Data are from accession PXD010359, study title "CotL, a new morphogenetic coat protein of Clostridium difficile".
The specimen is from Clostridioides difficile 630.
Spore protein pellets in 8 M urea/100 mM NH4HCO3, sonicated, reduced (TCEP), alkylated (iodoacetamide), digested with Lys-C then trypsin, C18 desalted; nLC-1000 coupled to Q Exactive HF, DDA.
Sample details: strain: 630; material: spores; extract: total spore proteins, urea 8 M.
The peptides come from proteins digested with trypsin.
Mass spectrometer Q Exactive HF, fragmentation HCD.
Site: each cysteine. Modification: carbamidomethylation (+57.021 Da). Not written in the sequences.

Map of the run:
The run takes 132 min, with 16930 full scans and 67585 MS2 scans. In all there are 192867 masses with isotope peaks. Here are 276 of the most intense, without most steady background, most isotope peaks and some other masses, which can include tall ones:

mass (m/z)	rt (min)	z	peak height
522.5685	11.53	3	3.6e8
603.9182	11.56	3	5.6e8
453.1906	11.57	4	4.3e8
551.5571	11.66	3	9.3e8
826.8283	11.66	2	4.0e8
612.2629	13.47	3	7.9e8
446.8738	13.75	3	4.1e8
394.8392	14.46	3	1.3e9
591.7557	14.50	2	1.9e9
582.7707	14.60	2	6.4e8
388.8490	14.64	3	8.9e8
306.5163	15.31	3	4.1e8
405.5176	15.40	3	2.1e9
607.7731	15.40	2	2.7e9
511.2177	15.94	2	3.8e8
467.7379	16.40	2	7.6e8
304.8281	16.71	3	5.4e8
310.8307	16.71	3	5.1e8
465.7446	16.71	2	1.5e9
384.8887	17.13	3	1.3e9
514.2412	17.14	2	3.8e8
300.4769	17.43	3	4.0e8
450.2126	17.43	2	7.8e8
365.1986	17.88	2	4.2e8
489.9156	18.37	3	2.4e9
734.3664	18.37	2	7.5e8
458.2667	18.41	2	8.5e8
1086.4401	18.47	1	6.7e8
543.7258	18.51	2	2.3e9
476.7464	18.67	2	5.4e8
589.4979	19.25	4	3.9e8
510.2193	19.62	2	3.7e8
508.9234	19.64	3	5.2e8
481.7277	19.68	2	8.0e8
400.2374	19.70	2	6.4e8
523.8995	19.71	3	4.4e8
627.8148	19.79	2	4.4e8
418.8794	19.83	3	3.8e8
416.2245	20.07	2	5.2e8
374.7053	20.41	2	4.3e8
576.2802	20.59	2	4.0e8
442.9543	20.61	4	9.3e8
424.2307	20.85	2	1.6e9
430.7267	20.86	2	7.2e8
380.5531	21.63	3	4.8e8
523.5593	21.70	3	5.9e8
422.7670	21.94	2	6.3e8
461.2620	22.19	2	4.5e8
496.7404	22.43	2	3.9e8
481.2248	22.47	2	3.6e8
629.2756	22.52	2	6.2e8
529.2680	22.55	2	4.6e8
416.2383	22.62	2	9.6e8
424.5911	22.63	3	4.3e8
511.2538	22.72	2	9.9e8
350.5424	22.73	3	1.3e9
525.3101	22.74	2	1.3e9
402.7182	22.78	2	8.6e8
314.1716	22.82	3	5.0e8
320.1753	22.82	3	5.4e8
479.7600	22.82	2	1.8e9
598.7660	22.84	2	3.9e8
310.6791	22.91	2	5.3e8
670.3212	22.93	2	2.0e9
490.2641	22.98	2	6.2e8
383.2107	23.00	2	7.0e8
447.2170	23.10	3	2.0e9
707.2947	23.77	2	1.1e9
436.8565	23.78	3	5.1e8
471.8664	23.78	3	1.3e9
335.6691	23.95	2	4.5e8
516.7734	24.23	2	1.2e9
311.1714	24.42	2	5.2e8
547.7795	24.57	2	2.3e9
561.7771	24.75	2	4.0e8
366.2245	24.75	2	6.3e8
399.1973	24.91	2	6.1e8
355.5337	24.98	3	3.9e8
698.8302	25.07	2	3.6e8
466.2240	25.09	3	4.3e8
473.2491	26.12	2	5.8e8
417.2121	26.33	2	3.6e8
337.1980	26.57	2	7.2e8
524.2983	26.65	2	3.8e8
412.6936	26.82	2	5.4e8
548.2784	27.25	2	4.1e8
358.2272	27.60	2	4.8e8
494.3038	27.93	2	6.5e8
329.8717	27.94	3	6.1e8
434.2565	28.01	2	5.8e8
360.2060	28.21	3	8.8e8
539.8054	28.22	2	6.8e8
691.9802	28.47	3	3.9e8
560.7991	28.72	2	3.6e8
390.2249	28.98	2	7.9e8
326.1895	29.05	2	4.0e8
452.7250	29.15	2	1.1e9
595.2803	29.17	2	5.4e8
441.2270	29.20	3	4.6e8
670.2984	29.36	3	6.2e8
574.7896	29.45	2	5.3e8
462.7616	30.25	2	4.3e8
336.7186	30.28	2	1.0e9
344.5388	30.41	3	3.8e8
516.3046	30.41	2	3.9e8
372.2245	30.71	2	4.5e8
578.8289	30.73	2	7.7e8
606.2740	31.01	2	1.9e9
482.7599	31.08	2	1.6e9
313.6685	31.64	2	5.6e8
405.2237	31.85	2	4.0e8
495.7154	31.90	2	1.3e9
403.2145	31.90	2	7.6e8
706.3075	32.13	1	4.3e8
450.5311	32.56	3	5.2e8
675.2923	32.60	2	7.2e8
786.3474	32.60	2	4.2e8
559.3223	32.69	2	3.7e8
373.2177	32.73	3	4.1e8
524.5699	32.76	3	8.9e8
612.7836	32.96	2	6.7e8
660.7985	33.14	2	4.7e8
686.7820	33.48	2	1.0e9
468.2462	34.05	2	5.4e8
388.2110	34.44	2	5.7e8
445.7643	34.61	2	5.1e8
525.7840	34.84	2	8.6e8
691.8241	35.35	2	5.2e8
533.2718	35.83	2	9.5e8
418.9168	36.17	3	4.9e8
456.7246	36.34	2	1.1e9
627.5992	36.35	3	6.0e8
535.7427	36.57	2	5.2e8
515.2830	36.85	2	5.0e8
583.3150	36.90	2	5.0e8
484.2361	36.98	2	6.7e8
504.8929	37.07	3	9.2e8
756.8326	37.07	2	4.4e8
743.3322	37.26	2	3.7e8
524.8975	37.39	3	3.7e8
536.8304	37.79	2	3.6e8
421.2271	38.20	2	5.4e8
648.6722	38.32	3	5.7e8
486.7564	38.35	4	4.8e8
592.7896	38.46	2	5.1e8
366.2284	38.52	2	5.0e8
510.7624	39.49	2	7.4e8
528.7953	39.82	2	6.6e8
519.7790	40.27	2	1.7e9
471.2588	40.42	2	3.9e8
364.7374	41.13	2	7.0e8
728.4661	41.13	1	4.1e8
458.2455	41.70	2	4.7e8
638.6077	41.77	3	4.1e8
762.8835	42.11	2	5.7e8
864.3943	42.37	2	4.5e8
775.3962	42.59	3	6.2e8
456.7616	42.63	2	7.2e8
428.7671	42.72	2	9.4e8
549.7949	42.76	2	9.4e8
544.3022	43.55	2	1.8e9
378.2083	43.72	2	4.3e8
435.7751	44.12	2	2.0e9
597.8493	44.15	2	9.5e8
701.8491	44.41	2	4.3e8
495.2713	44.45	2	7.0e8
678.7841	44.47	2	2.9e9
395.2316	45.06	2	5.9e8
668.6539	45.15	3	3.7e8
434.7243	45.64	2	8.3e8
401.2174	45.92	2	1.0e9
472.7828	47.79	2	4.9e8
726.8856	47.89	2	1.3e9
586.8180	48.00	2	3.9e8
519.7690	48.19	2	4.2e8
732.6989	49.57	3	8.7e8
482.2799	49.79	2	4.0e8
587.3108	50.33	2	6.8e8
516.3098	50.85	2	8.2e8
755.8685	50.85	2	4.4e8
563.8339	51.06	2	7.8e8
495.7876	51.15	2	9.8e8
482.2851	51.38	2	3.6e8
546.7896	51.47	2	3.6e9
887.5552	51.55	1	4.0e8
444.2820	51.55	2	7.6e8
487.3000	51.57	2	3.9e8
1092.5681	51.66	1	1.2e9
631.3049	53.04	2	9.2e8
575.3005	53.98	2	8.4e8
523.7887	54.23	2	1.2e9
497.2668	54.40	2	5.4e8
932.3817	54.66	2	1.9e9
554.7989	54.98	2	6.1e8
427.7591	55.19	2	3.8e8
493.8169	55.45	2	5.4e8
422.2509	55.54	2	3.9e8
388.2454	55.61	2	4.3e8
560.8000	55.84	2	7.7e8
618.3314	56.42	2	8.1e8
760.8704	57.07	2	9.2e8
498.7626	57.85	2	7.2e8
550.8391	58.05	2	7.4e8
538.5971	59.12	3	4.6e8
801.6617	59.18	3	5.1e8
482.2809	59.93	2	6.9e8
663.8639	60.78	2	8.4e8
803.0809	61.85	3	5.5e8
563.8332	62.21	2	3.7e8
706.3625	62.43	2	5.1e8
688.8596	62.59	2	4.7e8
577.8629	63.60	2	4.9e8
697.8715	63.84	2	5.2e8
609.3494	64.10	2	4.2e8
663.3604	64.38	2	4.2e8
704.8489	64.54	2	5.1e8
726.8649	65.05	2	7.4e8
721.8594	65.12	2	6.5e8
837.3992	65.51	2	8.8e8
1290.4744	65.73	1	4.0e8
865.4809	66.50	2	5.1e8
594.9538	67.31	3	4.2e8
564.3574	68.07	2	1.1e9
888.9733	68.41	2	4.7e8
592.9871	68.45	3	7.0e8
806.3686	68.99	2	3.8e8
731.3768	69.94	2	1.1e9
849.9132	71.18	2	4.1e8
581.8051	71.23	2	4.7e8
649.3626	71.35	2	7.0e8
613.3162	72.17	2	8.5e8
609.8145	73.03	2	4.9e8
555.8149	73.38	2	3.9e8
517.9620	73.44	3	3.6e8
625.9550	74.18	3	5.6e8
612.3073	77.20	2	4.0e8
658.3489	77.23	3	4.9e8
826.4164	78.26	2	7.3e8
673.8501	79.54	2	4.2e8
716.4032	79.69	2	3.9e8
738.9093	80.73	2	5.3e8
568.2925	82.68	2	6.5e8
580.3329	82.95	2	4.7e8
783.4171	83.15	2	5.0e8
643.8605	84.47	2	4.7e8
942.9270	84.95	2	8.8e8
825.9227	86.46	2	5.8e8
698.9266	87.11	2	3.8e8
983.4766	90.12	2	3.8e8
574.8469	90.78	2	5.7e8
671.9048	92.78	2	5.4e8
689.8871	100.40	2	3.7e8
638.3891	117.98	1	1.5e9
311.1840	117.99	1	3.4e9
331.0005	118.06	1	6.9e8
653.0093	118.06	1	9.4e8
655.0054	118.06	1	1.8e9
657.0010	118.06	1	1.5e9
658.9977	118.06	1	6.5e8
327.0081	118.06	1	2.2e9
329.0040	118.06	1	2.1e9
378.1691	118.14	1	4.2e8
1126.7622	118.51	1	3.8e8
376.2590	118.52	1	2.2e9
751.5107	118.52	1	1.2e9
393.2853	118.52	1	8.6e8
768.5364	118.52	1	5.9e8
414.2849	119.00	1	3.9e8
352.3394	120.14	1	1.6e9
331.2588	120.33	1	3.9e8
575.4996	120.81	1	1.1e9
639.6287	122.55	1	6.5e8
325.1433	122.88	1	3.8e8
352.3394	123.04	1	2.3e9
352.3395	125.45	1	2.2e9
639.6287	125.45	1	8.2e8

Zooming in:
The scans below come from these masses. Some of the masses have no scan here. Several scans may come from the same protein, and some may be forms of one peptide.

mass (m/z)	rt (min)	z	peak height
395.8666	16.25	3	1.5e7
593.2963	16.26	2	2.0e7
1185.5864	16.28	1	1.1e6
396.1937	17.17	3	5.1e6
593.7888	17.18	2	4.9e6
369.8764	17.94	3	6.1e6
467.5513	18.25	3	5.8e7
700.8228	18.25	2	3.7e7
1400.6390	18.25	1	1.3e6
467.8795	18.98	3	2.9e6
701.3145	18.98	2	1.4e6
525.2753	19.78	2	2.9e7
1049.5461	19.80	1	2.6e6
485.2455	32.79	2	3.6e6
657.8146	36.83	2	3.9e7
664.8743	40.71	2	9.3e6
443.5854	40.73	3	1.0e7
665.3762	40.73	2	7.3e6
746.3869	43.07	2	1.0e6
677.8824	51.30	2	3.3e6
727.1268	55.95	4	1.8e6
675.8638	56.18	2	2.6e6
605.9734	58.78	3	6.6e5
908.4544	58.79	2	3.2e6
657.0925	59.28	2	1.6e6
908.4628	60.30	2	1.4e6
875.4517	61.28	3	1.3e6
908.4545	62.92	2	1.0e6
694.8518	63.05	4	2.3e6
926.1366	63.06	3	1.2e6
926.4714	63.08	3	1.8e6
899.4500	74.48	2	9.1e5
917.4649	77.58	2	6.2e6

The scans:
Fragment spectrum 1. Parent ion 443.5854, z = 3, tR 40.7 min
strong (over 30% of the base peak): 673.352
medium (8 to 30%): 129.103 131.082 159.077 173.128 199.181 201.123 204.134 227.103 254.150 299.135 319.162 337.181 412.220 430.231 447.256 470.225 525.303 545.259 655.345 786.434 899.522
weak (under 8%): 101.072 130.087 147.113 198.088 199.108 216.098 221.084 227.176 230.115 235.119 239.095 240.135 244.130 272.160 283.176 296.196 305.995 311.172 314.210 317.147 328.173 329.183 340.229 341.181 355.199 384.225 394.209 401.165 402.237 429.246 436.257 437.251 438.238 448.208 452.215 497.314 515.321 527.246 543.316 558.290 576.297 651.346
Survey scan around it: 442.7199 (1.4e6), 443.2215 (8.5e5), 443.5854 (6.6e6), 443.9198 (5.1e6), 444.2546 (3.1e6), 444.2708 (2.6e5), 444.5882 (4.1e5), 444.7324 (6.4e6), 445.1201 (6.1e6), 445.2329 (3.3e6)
Ion assignments: 147.113 is y1; 204.134 is y2; 319.162 is y3; 447.256 is y4; 576.297 is y5; 673.352 is y6; 337.181 is y6²⁺; 786.434 is y7; 899.522 is y8; 159.077 is b2; 230.115 is b3; 317.147 is b4; 430.231 is b5; 543.316 is b6; 129.103 is y1-H2O; 130.087 is y1-NH3; 429.246 is y4-H2O; 558.290 is y5-H2O; 655.345 is y6-H2O; 328.173 is y6-H2O²⁺; 299.135 is b4-H2O; 412.220 is b5-H2O; 525.303 is b6-H2O; 131.082 is a2; 402.237 is a5; 515.321 is a6; 173.128 is int(SI-CO); 198.088 is int(GAS-H2O); 199.108 is int(PE-CO); 199.181 is int(IL-CO); 201.123 is int(SI); 216.098 is int(GAS); 227.103 is int(PE); 227.176 is int(IL); 244.130 is int(KD); 254.150 is int(ASI-H2O); 272.160 is int(ASI); 296.196 is int(SIL-H2O); 314.210 is int(SIL); 329.183 is int(GASI); 355.199 is int(PEK); 470.225 is int(PEKD); 527.246 is int(PEKDG)
Best hit: TGASILIPEKDGK
Posterior probability: 99%

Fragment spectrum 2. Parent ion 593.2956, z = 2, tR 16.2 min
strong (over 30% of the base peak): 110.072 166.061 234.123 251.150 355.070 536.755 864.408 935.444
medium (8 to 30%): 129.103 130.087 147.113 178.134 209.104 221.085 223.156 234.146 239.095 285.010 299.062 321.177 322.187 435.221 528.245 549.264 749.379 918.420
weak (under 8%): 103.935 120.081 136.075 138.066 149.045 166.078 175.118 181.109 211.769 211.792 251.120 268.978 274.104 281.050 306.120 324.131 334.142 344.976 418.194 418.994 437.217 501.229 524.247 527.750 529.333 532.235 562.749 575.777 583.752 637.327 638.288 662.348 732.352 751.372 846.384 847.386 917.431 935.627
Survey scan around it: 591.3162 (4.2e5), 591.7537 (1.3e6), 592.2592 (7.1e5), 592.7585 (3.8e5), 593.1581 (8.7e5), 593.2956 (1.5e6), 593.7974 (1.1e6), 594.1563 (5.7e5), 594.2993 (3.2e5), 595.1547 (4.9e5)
Ion assignments: 147.113 is y1; 234.146 is y2; 321.177 is y3; 435.221 is y4; 549.264 is y5; 662.348 is y6; 749.379 is y7; 864.408 is y8; 935.444 is y9; 536.755 is y10²⁺; 251.150 is b2; 322.187 is b3; 437.217 is b4; 524.247 is b5; 637.327 is b6; 751.372 is b7; 129.103 is y1-H2O; 130.087 is y1-NH3; 418.194 is y4-NH3; 532.235 is y5-NH3; 732.352 is y7-NH3; 847.386 is y8-NH3; 917.431 is y9-H2O; 918.420 is y9-NH3; 527.750 is y10-H2O²⁺; 528.245 is y10-NH3²⁺; 223.156 is a2; 181.109 is int(HA-CO); 209.104 is int(HA); 274.104 is int(ADS); 324.131 is int(HAD); 110.072 is imm H
Best hit: IHADSLNNSSK
Posterior probability: 99%

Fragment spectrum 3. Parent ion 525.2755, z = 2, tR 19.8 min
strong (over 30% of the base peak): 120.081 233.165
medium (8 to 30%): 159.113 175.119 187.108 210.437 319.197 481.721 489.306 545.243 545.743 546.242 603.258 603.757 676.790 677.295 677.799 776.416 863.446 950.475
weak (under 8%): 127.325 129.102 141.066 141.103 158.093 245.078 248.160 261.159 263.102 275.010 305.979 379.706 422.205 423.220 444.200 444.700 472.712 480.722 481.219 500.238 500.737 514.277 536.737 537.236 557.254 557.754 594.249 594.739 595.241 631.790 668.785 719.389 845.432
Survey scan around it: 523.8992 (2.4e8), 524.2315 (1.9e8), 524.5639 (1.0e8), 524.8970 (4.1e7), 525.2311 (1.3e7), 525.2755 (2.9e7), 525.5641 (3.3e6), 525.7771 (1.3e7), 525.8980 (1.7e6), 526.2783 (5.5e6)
Ion assignments: 248.160 is y2; 319.197 is y3; 489.306 is y5; 719.389 is y7; 776.416 is y8; 863.446 is y9; 950.475 is y10; 187.108 is b2; 129.102 is y1-H2O; 379.706 is y8-H2O²⁺; 845.432 is y9-H2O; 423.220 is y9-H2O²⁺; 159.113 is a2
Best hit: VSSGTEGIATK
Posterior probability: 99%

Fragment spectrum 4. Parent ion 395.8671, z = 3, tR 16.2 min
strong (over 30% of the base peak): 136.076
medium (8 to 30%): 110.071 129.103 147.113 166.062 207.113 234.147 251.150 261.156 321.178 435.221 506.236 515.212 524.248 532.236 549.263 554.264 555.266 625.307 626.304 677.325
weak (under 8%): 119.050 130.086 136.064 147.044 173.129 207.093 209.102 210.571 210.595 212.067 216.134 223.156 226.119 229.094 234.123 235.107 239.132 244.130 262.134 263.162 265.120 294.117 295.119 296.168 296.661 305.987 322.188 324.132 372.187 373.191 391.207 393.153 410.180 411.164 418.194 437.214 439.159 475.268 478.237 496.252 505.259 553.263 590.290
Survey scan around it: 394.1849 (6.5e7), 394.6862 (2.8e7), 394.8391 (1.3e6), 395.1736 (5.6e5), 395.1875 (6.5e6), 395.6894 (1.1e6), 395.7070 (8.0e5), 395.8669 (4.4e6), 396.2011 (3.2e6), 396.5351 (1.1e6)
The same neutral mass as scan 2, at another charge and at about the same time. The peaks in common include that scan's b3, b4, b5, y1, y2, y3, y4 and y5.
Ion assignments: 147.113 is y1; 234.147 is y2; 321.178 is y3; 435.221 is y4; 549.263 is y5; 251.150 is b2; 322.188 is b3; 437.214 is b4; 524.248 is b5; 129.103 is y1-H2O; 130.086 is y1-NH3; 216.134 is y2-H2O; 418.194 is y4-NH3; 532.236 is y5-NH3; 506.236 is b5-H2O; 223.156 is a2; 496.252 is a5; 324.132 is int(HAD); 411.164 is int(HADS); 110.071 is imm H
Best hit: IHADSLNNSSK
Posterior probability: 99%

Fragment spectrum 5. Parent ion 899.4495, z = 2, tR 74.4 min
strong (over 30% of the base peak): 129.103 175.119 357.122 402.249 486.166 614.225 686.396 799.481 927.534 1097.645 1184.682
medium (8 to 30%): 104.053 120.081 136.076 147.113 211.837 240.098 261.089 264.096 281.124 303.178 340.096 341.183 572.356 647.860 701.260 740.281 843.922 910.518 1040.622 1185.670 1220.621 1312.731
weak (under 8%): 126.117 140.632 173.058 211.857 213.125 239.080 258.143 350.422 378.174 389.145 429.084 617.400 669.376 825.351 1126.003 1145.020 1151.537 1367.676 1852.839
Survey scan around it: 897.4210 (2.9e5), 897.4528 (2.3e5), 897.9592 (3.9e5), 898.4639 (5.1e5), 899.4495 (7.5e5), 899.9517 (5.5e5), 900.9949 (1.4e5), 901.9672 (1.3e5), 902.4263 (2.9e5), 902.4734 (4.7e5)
Ion assignments: 175.119 is y1; 303.178 is y2; 402.249 is y3; 572.356 is y5; 686.396 is y6; 799.481 is y7; 927.534 is y8; 1040.622 is y9; 1097.645 is y10; 1184.682 is y11; 1312.731 is y12; 357.122 is b3; 486.166 is b4; 614.225 is b5; 701.260 is b6; 669.376 is y6-NH3; 910.518 is y8-NH3; 647.860 is y12-H2O²⁺; 340.096 is b3-NH3; 258.143 is int(SGI); 261.089 is int(ME); 104.053 is imm M
Best hit: (pyro)-QNMEQSGIQINGIVQR
Posterior probability: 99%

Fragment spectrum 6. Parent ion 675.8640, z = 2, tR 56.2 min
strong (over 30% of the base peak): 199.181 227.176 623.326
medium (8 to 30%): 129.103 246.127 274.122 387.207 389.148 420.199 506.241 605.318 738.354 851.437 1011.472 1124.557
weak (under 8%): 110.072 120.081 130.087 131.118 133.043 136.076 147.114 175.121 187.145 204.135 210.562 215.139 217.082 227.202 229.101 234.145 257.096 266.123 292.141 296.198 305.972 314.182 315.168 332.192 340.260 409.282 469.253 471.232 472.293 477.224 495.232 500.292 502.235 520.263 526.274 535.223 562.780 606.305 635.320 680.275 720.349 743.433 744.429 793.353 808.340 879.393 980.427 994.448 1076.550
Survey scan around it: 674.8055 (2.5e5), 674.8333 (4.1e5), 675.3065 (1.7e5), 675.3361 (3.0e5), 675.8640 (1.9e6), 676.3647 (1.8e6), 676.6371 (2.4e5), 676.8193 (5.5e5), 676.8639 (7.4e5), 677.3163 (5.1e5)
Ion assignments: 147.114 is y1; 204.135 is y2; 332.192 is y3; 469.253 is y4; 526.274 is y5; 623.326 is y6; 738.354 is y7; 851.437 is y8; 1011.472 is y9; 506.241 is y9²⁺; 1124.557 is y10; 562.780 is y10²⁺; 227.176 is b2; 340.260 is b3; 500.292 is b4; 129.103 is y1-H2O; 130.087 is y1-NH3; 314.182 is y3-H2O; 315.168 is y3-NH3; 606.305 is y6-NH3; 720.349 is y7-H2O; 994.448 is y9-NH3; 199.181 is a2; 472.293 is a4; 246.127 is int(IC-CO); 266.123 is int(HQ); 274.122 is int(IC); 292.141 is int(PGH); 387.207 is int(LIC); 389.148 is int(CID); 420.199 is int(PGHQ); 477.224 is int(PGHQG); 502.235 is int(ICID); 110.072 is imm H; 133.043 is imm C(cam)
Best hit: LLICIDPGHQGK
Posterior probability: 99%

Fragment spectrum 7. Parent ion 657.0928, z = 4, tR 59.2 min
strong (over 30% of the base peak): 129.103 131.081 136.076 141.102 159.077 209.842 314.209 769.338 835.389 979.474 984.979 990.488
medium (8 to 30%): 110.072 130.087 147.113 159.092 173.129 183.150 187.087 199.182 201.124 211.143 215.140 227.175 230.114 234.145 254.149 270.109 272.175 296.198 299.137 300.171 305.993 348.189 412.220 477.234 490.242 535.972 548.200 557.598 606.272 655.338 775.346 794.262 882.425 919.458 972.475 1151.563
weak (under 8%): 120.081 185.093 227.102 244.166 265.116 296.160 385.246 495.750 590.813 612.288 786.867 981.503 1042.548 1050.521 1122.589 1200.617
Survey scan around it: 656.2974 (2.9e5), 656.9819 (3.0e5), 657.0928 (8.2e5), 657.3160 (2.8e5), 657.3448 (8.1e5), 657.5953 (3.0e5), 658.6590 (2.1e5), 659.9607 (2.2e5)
Ion assignments: 147.113 is y1; 131.081 is y2²⁺; 348.189 is y3; 477.234 is y4; 606.272 is y5; 769.338 is y6; 882.425 is y7; 979.474 is y8; 490.242 is y8²⁺; 1050.521 is y9; 1151.563 is y10; 984.979 is y17²⁺; 159.077 is b2; 230.114 is b3; 129.103 is y1-H2O; 130.087 is y1-NH3; 299.137 is b4-H2O; 412.220 is b5-H2O; 173.129 is int(SI-CO); 183.150 is int(IP-CO); 199.182 is int(IL-CO); 201.124 is int(SI); 211.143 is int(IP); 227.102 is int(PE); 227.175 is int(IL); 296.198 is int(SIL-H2O); 314.209 is int(SIL); 385.246 is int(ASIL); 136.076 is imm Y
Best hit: TGASILIPEKDGKYTAPIYEESNK isolated at M+1
Posterior probability: 99%

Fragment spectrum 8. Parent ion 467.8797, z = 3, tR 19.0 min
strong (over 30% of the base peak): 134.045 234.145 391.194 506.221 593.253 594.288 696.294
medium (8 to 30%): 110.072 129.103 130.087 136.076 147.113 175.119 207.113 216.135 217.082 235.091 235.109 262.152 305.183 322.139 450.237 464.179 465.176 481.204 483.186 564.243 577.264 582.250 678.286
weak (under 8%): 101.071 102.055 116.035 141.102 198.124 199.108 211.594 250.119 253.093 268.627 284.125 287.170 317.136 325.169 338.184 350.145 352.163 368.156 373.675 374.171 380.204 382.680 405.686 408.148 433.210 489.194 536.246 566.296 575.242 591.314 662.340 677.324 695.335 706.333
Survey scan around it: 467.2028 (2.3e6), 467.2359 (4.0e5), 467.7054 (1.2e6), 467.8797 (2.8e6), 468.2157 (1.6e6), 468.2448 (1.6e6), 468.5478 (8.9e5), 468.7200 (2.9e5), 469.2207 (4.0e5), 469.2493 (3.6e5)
Ion assignments: 175.119 is y1; 391.194 is y3; 506.221 is y4; 593.253 is y5; 706.333 is y6; 368.156 is b3; 483.186 is b4; 582.250 is b5; 696.294 is b6; 374.171 is y3-NH3; 489.194 is y4-NH3; 575.242 is y5-H2O; 577.264 is y10-H2O²⁺; 350.145 is b3-H2O; 465.176 is b4-H2O; 564.243 is b5-H2O; 678.286 is b6-H2O; 102.055 is a1; 352.163 is int(HDV); 110.072 is imm H
Best hit: ETHDVNISN(deam)SER
Posterior probability: 99%

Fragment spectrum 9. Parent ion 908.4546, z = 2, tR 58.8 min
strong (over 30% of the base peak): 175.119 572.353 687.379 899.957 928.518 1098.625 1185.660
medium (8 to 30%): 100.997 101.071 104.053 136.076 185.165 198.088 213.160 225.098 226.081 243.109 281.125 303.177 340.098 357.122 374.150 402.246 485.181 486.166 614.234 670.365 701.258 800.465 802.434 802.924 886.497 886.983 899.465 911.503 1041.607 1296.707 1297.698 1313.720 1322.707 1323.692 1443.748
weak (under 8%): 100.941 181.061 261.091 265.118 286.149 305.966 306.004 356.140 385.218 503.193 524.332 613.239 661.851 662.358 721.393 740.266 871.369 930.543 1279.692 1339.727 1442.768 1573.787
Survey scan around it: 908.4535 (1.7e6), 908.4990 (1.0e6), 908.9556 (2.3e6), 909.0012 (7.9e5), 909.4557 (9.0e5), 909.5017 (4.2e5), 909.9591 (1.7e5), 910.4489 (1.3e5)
Relative to scan 5, this peptide measures about 18.01 Da heavier. Recurring here: that scan's y1, y2, y3 and y5.
Ion assignments: 175.119 is y1; 303.177 is y2; 402.246 is y3; 572.353 is y5; 687.379 is y6; 800.465 is y7; 928.518 is y8; 1041.607 is y9; 1098.625 is y10; 1185.660 is y11; 1313.720 is y12; 1442.768 is y13; 243.109 is b2; 374.150 is b3; 503.193 is b4; 286.149 is y2-NH3; 385.218 is y3-NH3; 911.503 is y8-NH3; 225.098 is b2-H2O; 226.081 is b2-NH3; 356.140 is b3-H2O; 357.122 is b3-NH3; 485.181 is b4-H2O; 486.166 is b4-NH3; 613.239 is b5-H2O; 701.258 is b6-NH3; 871.369 is b8-NH3; 101.071 is a1; 185.165 is int(IV-CO); 213.160 is int(IV); 261.091 is int(ME); 104.053 is imm M
Best hit: QNMEQSGIQIN(deam)GIVQR
Posterior probability: 99%

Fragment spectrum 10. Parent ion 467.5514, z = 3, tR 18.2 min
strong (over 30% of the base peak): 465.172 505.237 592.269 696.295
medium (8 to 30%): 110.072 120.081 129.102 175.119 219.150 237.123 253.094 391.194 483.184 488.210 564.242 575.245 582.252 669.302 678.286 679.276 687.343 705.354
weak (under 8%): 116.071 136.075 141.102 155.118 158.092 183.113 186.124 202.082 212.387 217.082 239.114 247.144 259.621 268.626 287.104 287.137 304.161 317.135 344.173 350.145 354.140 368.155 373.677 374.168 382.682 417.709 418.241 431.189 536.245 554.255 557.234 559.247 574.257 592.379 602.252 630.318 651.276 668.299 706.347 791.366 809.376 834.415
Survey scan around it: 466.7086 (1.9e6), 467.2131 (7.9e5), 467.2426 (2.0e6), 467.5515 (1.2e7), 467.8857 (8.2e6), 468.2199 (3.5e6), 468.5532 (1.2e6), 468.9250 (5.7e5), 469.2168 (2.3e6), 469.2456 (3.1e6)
Against scan 8, the neutral mass is about 0.98 Da lighter. The peaks in common include that scan's b3, b4, b5, b6, y1 and y3. Moved by the same mass: scan 8's y4 to 505.237, y5 to 592.269, y6 to 705.354.
Ion assignments: 175.119 is y1; 304.161 is y2; 391.194 is y3; 505.237 is y4; 592.269 is y5; 705.354 is y6; 368.155 is b3; 483.184 is b4; 582.252 is b5; 696.295 is b6; 809.376 is b7; 158.092 is y1-NH3; 287.137 is y2-NH3; 374.168 is y3-NH3; 488.210 is y4-NH3; 574.257 is y5-H2O; 575.245 is y5-NH3; 687.343 is y6-H2O; 344.173 is y6-H2O²⁺; 350.145 is b3-H2O; 465.172 is b4-H2O; 564.242 is b5-H2O; 678.286 is b6-H2O; 791.366 is b7-H2O; 554.255 is a5; 668.299 is a6; 202.082 is int(SN); 217.082 is int(SE); 239.114 is int(TH); 253.094 is int(HD); 354.140 is int(THD); 110.072 is imm H
Best hit: ETHDVNISNSER
Posterior probability: 99%

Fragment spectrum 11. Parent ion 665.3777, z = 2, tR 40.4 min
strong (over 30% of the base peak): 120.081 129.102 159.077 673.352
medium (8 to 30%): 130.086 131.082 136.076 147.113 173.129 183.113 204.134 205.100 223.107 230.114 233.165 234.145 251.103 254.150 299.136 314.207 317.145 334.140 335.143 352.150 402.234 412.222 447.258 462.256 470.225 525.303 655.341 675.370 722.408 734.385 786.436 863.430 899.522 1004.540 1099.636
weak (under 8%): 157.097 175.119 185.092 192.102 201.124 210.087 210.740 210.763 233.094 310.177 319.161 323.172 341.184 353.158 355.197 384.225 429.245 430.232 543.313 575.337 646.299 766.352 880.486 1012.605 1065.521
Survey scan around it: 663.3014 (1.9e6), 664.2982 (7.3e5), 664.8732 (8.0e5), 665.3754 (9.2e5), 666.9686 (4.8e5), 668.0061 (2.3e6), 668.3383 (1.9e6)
Ion assignments: 147.113 is y1; 204.134 is y2; 319.161 is y3; 447.258 is y4; 673.352 is y6; 786.436 is y7; 899.522 is y8; 1012.605 is y9; 1099.636 is y10; 159.077 is b2; 230.114 is b3; 317.145 is b4; 430.232 is b5; 543.313 is b6; 129.102 is y1-H2O; 130.086 is y1-NH3; 429.245 is y4-H2O; 655.341 is y6-H2O; 299.136 is b4-H2O; 412.222 is b5-H2O; 525.303 is b6-H2O; 131.082 is a2; 402.234 is a5; 173.129 is int(SI-CO); 183.113 is int(SI-H2O); 201.124 is int(SI); 314.207 is int(SIL); 355.197 is int(PEK); 470.225 is int(PEKD)
Best hit: TGASILIPEKDGK isolated at M+1
Posterior probability: 99%

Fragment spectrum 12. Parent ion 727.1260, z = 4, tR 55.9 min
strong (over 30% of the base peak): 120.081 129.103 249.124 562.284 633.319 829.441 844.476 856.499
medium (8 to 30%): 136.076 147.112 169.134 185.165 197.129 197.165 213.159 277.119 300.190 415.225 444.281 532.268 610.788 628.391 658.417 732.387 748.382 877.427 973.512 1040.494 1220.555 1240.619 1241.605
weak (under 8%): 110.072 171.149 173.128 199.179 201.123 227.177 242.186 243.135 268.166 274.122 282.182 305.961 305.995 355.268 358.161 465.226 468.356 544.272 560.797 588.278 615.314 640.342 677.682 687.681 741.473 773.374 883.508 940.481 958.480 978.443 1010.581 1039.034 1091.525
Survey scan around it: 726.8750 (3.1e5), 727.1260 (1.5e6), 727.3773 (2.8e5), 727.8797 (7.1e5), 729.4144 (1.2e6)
Ion assignments: 147.112 is y1; 465.226 is y5; 562.284 is y6; 633.319 is y7; 732.387 is y8; 829.441 is y9; 415.225 is y9²⁺; 958.480 is y10; 242.186 is b2; 355.268 is b3; 468.356 is b4; 628.391 is b5; 741.473 is b6; 856.499 is b7; 1010.581 is b9; 129.103 is y1-H2O; 544.272 is y6-H2O; 615.314 is y7-H2O; 940.481 is y10-H2O; 169.134 is b3-H2O²⁺; 1240.619 is b24-NH3²⁺; 197.129 is int(PV); 199.179 is int(LL-CO); 227.177 is int(LL); 243.135 is int(LE); 268.166 is int(PVA); 274.122 is int(IC); 110.072 is imm H
Best hit: KLLICIDPGHQGKGDSNLEPVAPGSSSK isolated at M+1
Posterior probability: 50%
Lower-ranked matches: KLLICIDPGHQGKGDSN(deam)LEPVAPGSSSK [40%]; KLLICIDPGHQ(deam)GKGDSNLEPVAPGSSSK [10%]

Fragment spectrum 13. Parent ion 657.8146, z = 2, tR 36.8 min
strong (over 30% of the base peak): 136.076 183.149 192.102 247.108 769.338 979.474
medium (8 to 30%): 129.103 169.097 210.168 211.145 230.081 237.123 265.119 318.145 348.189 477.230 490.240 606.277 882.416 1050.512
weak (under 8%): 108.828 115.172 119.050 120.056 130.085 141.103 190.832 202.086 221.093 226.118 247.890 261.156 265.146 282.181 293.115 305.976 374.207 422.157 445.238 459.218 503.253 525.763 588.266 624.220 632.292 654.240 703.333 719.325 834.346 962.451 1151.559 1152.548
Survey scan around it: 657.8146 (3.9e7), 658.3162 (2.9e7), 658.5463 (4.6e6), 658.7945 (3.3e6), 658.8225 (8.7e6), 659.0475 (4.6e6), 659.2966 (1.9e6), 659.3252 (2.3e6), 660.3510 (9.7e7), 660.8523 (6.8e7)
Ion assignments: 261.156 is y2; 348.189 is y3; 477.230 is y4; 606.277 is y5; 769.338 is y6; 882.416 is y7; 979.474 is y8; 490.240 is y8²⁺; 1050.512 is y9; 525.763 is y9²⁺; 1151.559 is y10; 265.119 is b2; 129.103 is y1-H2O; 130.085 is y1-NH3; 459.218 is y4-H2O; 588.266 is y5-H2O; 962.451 is y8-NH3; 247.108 is b2-H2O; 318.145 is b3-H2O; 237.123 is a2; 141.103 is int(AP-CO); 169.097 is int(AP); 183.149 is int(PI-CO); 211.145 is int(PI); 282.181 is int(API); 293.115 is int(YE); 374.207 is int(PIY); 422.157 is int(YEE); 503.253 is int(PIYE); 632.292 is int(PIYEE); 719.325 is int(PIYEES); 136.076 is imm Y
Best hit: YTAPIYEESNK
Posterior probability: 99%

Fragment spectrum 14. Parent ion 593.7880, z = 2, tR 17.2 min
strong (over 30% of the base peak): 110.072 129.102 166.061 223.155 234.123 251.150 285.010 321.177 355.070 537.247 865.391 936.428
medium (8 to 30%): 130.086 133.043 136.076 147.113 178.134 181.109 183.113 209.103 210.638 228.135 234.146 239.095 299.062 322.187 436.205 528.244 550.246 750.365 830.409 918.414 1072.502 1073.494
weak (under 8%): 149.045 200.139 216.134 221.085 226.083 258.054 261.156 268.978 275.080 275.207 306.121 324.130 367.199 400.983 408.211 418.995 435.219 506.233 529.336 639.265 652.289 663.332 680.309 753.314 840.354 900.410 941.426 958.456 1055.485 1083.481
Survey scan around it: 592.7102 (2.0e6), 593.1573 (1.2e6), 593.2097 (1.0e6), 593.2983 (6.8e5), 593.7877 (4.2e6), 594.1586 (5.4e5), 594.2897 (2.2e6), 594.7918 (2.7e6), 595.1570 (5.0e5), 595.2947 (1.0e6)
Compared with scan 4, this peptide measures about 0.98 Da heavier. The peaks in common include that scan's b2, b3, y1, y2 and y3. Shifted by that mass: scan 4's y4 to 436.205, y5 to 550.246.
Ion assignments: 147.113 is y1; 234.146 is y2; 321.177 is y3; 436.205 is y4; 550.246 is y5; 663.332 is y6; 750.365 is y7; 865.391 is y8; 936.428 is y9; 1073.494 is y10; 537.247 is y10²⁺; 251.150 is b2; 322.187 is b3; 129.102 is y1-H2O; 130.086 is y1-NH3; 216.134 is y2-H2O; 918.414 is y9-H2O; 1055.485 is y10-H2O; 528.244 is y10-H2O²⁺; 506.233 is b5-H2O; 223.155 is a2; 181.109 is int(HA-CO); 200.139 is int(LN-CO); 209.103 is int(HA); 228.135 is int(LN); 324.130 is int(HAD); 110.072 is imm H
Best hit: IHADSLNN(deam)SSK
Posterior probability: 90%
Lower-ranked matches: IHADSLN(deam)NSSK [5%]

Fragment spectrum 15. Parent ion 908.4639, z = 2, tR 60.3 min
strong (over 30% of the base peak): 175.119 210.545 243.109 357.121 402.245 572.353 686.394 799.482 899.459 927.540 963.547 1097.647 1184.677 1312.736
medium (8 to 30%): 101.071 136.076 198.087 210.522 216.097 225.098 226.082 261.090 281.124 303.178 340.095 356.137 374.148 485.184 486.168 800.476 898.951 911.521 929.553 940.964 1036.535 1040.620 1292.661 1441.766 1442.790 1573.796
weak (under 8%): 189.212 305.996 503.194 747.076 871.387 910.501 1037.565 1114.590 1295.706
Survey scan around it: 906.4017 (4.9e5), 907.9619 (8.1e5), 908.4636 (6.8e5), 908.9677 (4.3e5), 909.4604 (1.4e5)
Ion assignments: 175.119 is y1; 303.178 is y2; 402.245 is y3; 572.353 is y5; 686.394 is y6; 799.482 is y7; 927.540 is y8; 1040.620 is y9; 1097.647 is y10; 1184.677 is y11; 1312.736 is y12; 1441.766 is y13; 243.109 is b2; 374.148 is b3; 503.194 is b4; 910.501 is y8-NH3; 1295.706 is y12-NH3; 225.098 is b2-H2O; 226.082 is b2-NH3; 356.137 is b3-H2O; 357.121 is b3-NH3; 485.184 is b4-H2O; 486.168 is b4-NH3; 101.071 is a1; 898.951 is precursor-H2O²⁺; 899.459 is precursor-NH3²⁺; 198.087 is int(QS-H2O); 216.097 is int(QS); 261.090 is int(ME)
Best hit: QNMEQSGIQINGIVQR isolated at M+1
Posterior probability: 99%

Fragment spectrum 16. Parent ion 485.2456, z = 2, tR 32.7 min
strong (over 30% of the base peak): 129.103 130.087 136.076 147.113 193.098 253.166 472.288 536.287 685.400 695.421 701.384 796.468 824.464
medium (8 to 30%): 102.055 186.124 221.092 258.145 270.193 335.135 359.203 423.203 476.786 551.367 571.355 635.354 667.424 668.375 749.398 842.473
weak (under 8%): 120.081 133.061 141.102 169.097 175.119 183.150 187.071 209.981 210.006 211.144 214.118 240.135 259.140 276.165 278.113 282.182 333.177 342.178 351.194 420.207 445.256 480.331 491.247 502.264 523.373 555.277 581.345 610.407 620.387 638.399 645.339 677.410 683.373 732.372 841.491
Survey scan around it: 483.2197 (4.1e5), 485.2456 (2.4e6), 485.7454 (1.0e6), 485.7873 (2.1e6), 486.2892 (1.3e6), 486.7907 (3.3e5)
Ion assignments: 175.119 is y1; 276.165 is y2; 423.203 is y3; 536.287 is y4; 635.354 is y5; 749.398 is y6; 221.092 is b2; 335.135 is b3; 259.140 is y2-NH3; 359.203 is y3-CH4SO; 472.288 is y4-CH4SO; 571.355 is y5-CH4SO; 685.400 is y6-CH4SO; 732.372 is y6-NH3; 193.098 is a2; 136.076 is imm Y
Best hit: GYNVIM(ox)TR
Posterior probability: 99%

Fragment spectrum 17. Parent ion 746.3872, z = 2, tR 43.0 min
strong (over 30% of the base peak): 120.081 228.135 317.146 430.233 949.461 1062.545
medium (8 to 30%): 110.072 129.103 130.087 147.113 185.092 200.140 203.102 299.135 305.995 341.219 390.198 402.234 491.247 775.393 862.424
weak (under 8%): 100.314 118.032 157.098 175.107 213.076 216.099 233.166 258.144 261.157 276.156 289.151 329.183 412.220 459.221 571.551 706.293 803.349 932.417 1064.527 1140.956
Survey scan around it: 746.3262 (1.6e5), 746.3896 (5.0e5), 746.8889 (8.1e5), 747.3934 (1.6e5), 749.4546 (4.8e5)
Ion assignments: 147.113 is y1; 276.156 is y2; 390.198 is y3; 491.247 is y4; 775.393 is y7; 862.424 is y8; 949.461 is y9; 1062.545 is y10; 203.102 is b2; 317.146 is b3; 430.233 is b4; 129.103 is y1-H2O; 130.087 is y1-NH3; 258.144 is y2-H2O; 185.092 is b2-H2O; 299.135 is b3-H2O; 412.220 is b4-H2O; 175.107 is a2; 289.151 is a3; 402.234 is a4; 200.140 is int(NL-CO); 216.099 is int(TN); 228.135 is int(NL); 329.183 is int(TNL); 341.219 is int(NLI)
Best hit: TTNLISSGNITNEK
Posterior probability: 99%

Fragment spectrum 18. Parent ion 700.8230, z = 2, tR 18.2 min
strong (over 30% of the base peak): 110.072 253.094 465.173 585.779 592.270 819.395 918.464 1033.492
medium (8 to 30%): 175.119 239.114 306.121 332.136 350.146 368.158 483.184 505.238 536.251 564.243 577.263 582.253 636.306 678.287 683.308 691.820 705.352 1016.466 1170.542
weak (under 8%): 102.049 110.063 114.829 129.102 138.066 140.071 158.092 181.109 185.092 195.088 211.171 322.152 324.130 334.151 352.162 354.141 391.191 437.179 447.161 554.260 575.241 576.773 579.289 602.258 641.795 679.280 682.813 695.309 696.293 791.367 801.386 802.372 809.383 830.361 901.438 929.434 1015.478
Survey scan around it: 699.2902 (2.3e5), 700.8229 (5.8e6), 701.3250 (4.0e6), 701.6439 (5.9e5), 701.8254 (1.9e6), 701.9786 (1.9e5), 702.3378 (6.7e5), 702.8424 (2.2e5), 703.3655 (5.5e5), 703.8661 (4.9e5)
Same neutral mass as scan 10, in a different charge state and at about the same time. The peaks in common include scan 10's b5, b6, b7, y1, y3, y4, y5 and y6.
Ion assignments: 175.119 is y1; 391.191 is y3; 505.238 is y4; 592.270 is y5; 705.352 is y6; 819.395 is y7; 918.464 is y8; 1033.492 is y9; 1170.542 is y10; 585.779 is y10²⁺; 636.306 is y11²⁺; 368.158 is b3; 483.184 is b4; 582.253 is b5; 696.293 is b6; 809.383 is b7; 158.092 is y1-NH3; 575.241 is y5-NH3; 801.386 is y7-H2O; 802.372 is y7-NH3; 901.438 is y8-NH3; 1015.478 is y9-H2O; 1016.466 is y9-NH3; 576.773 is y10-H2O²⁺; 577.263 is y10-NH3²⁺; 350.146 is b3-H2O; 465.173 is b4-H2O; 564.243 is b5-H2O; 678.287 is b6-H2O; 791.367 is b7-H2O; 554.260 is a5; 691.820 is precursor-H2O²⁺; 239.114 is int(TH); 253.094 is int(HD); 352.162 is int(HDV); 354.141 is int(THD); 110.072 is imm H
Best hit: ETHDVNISNSER
Posterior probability: 99%

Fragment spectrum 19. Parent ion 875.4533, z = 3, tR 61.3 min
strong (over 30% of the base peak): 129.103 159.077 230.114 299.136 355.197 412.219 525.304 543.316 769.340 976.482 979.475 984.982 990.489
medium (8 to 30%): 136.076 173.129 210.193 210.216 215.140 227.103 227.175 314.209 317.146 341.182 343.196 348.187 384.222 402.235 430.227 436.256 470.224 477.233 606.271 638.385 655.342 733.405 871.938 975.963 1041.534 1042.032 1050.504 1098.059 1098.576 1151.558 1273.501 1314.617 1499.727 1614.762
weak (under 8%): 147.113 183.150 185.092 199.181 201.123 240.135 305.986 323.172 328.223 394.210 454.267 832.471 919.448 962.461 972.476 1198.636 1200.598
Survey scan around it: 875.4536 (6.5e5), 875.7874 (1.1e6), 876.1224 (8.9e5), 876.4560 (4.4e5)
Against scan 1, the neutral mass is about 1295.60 Da heavier. Shared peaks include scan 1's b2, b3, b4, b5, b6 and y1. Shifted by that mass, divided by the ion's charge: that scan's y2 to 1499.727 (y13 here), y3 to 1614.762 (y14 here), y6²⁺ to 984.982 (y17²⁺ here).
Ion assignments: 147.113 is y1; 348.187 is y3; 477.233 is y4; 606.271 is y5; 769.340 is y6; 979.475 is y8; 1050.504 is y9; 1151.558 is y10; 1314.617 is y11; 1499.727 is y13; 1614.762 is y14; 871.938 is y15²⁺; 984.982 is y17²⁺; 1041.534 is y18²⁺; 1098.059 is y19²⁺; 159.077 is b2; 230.114 is b3; 317.146 is b4; 430.227 is b5; 543.316 is b6; 129.103 is y1-H2O; 962.461 is y8-NH3; 975.963 is y17-H2O²⁺; 976.482 is y17-NH3²⁺; 299.136 is b4-H2O; 412.219 is b5-H2O; 525.304 is b6-H2O; 638.385 is b7-H2O; 402.235 is a5; 173.129 is int(SI-CO); 199.181 is int(IL-CO); 201.123 is int(SI); 227.103 is int(PE); 227.175 is int(IL); 314.209 is int(SIL); 355.197 is int(PEK); 470.224 is int(PEKD); 655.342 is int(PEKDGK); 136.076 is imm Y
Best hit: TGASILIPEKDGKYTAPIYEESNK
Posterior probability: 99%

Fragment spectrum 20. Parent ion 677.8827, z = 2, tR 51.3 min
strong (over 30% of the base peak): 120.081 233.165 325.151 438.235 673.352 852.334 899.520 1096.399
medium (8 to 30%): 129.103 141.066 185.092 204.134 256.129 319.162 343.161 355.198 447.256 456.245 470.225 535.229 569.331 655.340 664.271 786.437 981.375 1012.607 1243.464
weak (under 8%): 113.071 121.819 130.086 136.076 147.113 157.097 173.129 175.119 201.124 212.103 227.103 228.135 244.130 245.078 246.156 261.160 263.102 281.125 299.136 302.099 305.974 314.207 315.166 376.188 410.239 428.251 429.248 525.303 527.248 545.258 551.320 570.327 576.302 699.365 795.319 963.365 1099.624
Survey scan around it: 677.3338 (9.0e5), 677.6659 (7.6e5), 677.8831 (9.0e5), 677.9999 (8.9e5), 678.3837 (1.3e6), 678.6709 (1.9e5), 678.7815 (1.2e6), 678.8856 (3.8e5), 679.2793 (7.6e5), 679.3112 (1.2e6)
Compared with scan 1, this peptide measures about 26.02 Da heavier. Recurring here: scan 1's y1, y2, y3, y4, y5, y6, y7 and y8. Moved by the same mass: scan 1's b2 to 185.092, b3 to 256.129, b4 to 343.161, b5 to 456.245, b6 to 569.331.
Ion assignments: 147.113 is y1; 204.134 is y2; 319.162 is y3; 447.256 is y4; 576.302 is y5; 673.352 is y6; 786.437 is y7; 899.520 is y8; 1012.607 is y9; 185.092 is b2; 256.129 is b3; 343.161 is b4; 456.245 is b5; 569.331 is b6; 129.103 is y1-H2O; 130.086 is y1-NH3; 429.248 is y4-H2O; 655.340 is y6-H2O; 325.151 is b4-H2O; 438.235 is b5-H2O; 551.320 is b6-H2O; 157.097 is a2; 228.135 is a3; 315.166 is a4; 428.251 is a5; 173.129 is int(SI-CO); 201.124 is int(SI); 227.103 is int(PE); 244.130 is int(KD); 314.207 is int(SIL); 355.198 is int(PEK); 470.225 is int(PEKD); 527.248 is int(PEKDG)
Best hit: (+26)-TGASILIPEKDGK
Posterior probability: 85%

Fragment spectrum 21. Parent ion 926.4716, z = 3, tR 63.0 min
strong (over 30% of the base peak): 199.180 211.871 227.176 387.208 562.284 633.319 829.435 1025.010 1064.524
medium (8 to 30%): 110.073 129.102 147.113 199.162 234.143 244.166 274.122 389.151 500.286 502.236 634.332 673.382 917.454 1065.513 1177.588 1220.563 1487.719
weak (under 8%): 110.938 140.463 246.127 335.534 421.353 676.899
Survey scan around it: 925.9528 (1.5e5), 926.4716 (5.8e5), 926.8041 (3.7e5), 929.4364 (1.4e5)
Ion assignments: 147.113 is y1; 234.143 is y2; 562.284 is y6; 633.319 is y7; 829.435 is y9; 1025.010 is y21²⁺; 227.176 is b2; 500.286 is b4; 129.102 is y1-H2O; 1487.719 is b14-NH3; 199.180 is a2; 246.127 is int(IC-CO); 274.122 is int(IC); 387.208 is int(LIC); 389.151 is int(CID); 502.236 is int(ICID); 110.073 is imm H
Best hit: LLICIDPGHQGKGDSNLEPVAPGSSSK isolated at M+1
Posterior probability: 90%

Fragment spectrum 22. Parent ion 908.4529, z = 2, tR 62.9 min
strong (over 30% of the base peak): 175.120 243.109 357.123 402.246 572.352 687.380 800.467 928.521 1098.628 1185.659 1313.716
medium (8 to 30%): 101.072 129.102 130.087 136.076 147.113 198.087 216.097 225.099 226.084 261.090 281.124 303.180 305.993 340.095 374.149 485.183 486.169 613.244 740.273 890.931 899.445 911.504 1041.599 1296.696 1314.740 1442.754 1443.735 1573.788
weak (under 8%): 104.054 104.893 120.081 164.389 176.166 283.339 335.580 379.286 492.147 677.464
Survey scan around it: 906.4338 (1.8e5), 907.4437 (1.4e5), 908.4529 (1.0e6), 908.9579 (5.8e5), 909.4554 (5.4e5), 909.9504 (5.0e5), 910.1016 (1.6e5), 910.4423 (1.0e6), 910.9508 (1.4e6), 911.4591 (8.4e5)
The same precursor as scan 9, but 4 min later. Recurring here: scan 9's y6, y7, y8, y9, y10, y11, y12 and y13.
Ion assignments: 175.120 is y1; 303.180 is y2; 402.246 is y3; 572.352 is y5; 687.380 is y6; 800.467 is y7; 928.521 is y8; 1041.599 is y9; 1098.628 is y10; 1185.659 is y11; 1313.716 is y12; 1442.754 is y13; 1573.788 is y14; 243.109 is b2; 374.149 is b3; 911.504 is y8-NH3; 1296.696 is y12-NH3; 225.099 is b2-H2O; 226.084 is b2-NH3; 357.123 is b3-NH3; 485.183 is b4-H2O; 486.169 is b4-NH3; 613.244 is b5-H2O; 101.072 is a1; 899.445 is precursor-H2O²⁺; 198.087 is int(QS-H2O); 216.097 is int(QS); 261.090 is int(ME); 104.054 is imm M
Best hit: QNMEQSGIQIN(deam)GIVQR
Posterior probability: 99%

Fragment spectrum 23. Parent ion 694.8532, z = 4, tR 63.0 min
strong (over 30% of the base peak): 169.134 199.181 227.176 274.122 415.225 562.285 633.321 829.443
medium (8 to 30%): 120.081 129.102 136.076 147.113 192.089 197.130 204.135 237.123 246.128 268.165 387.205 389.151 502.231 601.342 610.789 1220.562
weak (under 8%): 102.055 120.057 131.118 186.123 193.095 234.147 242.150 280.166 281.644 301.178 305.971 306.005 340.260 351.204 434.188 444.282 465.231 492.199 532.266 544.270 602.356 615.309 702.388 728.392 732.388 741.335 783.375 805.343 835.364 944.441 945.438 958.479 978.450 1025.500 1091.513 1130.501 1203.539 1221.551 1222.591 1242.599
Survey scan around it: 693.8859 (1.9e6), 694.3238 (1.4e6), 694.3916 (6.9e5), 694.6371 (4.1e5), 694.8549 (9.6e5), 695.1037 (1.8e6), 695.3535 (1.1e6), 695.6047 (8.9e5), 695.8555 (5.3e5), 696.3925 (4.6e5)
Relative to scan 6, the neutral mass is about 1425.67 Da heavier. Shared peaks include scan 6's b2, b3 and y1.
Ion assignments: 147.113 is y1; 234.147 is y2; 465.231 is y5; 562.285 is y6; 281.644 is y6²⁺; 633.321 is y7; 732.388 is y8; 829.443 is y9; 415.225 is y9²⁺; 958.479 is y10; 227.176 is b2; 340.260 is b3; 129.102 is y1-H2O; 544.270 is y6-H2O; 615.309 is y7-H2O; 199.181 is a2; 169.134 is int(PV-CO); 186.123 is int(GK); 197.130 is int(PV); 246.128 is int(IC-CO); 268.165 is int(PVA); 274.122 is int(IC); 387.205 is int(LIC); 389.151 is int(CID); 502.231 is int(ICID); 102.055 is imm E
Best hit: LLICIDPGHQGKGDSNLEPVAPGSSSK
Posterior probability: 90%

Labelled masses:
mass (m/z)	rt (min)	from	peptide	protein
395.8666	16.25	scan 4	IHADSLNNSSK	N-acetylmuramoyl-L-alanine amidase (Q189Y1)
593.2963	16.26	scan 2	IHADSLNNSSK	N-acetylmuramoyl-L-alanine amidase (Q189Y1)
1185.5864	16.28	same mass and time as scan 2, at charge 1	IHADSLNNSSK	N-acetylmuramoyl-L-alanine amidase (Q189Y1)
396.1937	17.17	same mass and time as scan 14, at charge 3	IHADSLNN(deam)SSK (site uncertain)	N-acetylmuramoyl-L-alanine amidase (Q189Y1)
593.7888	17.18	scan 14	IHADSLNN(deam)SSK (site uncertain)	N-acetylmuramoyl-L-alanine amidase (Q189Y1)
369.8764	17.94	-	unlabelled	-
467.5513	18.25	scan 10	ETHDVNISNSER	N-acetylmuramoyl-L-alanine amidase (Q189Y1)
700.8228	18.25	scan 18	ETHDVNISNSER	N-acetylmuramoyl-L-alanine amidase (Q189Y1)
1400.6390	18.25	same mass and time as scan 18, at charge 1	ETHDVNISNSER	N-acetylmuramoyl-L-alanine amidase (Q189Y1)
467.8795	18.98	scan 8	ETHDVNISN(deam)SER	N-acetylmuramoyl-L-alanine amidase (Q189Y1)
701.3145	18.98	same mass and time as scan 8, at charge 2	ETHDVNISN(deam)SER	N-acetylmuramoyl-L-alanine amidase (Q189Y1)
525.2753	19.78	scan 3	VSSGTEGIATK	N-acetylmuramoyl-L-alanine amidase (Q189Y1)
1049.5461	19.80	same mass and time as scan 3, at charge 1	VSSGTEGIATK	N-acetylmuramoyl-L-alanine amidase (Q189Y1)
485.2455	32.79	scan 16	GYNVIM(ox)TR	N-acetylmuramoyl-L-alanine amidase (Q189Y1)
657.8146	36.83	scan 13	YTAPIYEESNK	N-acetylmuramoyl-L-alanine amidase (Q189Y1)
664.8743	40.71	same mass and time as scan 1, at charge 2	TGASILIPEKDGK	N-acetylmuramoyl-L-alanine amidase (Q189Y1)
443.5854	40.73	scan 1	TGASILIPEKDGK	N-acetylmuramoyl-L-alanine amidase (Q189Y1)
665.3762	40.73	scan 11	TGASILIPEKDGK isolated at M+1	N-acetylmuramoyl-L-alanine amidase (Q189Y1)
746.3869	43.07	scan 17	TTNLISSGNITNEK	N-acetylmuramoyl-L-alanine amidase (Q189Y1)
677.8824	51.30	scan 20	(+26)-TGASILIPEKDGK	N-acetylmuramoyl-L-alanine amidase (Q189Y1)
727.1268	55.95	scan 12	KLLICIDPGHQGKGDSNLEPVAPGSSSK isolated at M+1 (uncertain)	N-acetylmuramoyl-L-alanine amidase (Q189Y1)
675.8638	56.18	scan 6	LLICIDPGHQGK	N-acetylmuramoyl-L-alanine amidase (Q189Y1)
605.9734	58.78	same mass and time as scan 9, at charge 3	QNMEQSGIQIN(deam)GIVQR	N-acetylmuramoyl-L-alanine amidase (Q189Y1)
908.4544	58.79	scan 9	QNMEQSGIQIN(deam)GIVQR	N-acetylmuramoyl-L-alanine amidase (Q189Y1)
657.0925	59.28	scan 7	TGASILIPEKDGKYTAPIYEESNK isolated at M+1	N-acetylmuramoyl-L-alanine amidase (Q189Y1)
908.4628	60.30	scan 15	QNMEQSGIQINGIVQR isolated at M+1	N-acetylmuramoyl-L-alanine amidase (Q189Y1)
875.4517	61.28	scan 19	TGASILIPEKDGKYTAPIYEESNK	N-acetylmuramoyl-L-alanine amidase (Q189Y1)
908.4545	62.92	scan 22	QNMEQSGIQIN(deam)GIVQR	N-acetylmuramoyl-L-alanine amidase (Q189Y1)
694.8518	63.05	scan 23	LLICIDPGHQGKGDSNLEPVAPGSSSK	N-acetylmuramoyl-L-alanine amidase (Q189Y1)
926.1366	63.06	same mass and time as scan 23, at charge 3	LLICIDPGHQGKGDSNLEPVAPGSSSK	N-acetylmuramoyl-L-alanine amidase (Q189Y1)
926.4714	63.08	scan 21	LLICIDPGHQGKGDSNLEPVAPGSSSK isolated at M+1	N-acetylmuramoyl-L-alanine amidase (Q189Y1)
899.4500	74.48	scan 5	(pyro)-QNMEQSGIQINGIVQR	N-acetylmuramoyl-L-alanine amidase (Q189Y1)
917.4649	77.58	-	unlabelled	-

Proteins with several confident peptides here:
- Scans 1, 2, 3, 4, 5, 6, 7, 8, 9, 10, 11, 12, 13, 14, 15, 16, 17, 18, 19, 20, 21, 22 and 23: 12 peptides of N-acetylmuramoyl-L-alanine amidase (CD630_07840, Q189Y1). These scans cover residues 31-44, 89-116, 120-130, 152-171, 186-220 and 227-242 of its 294 residues.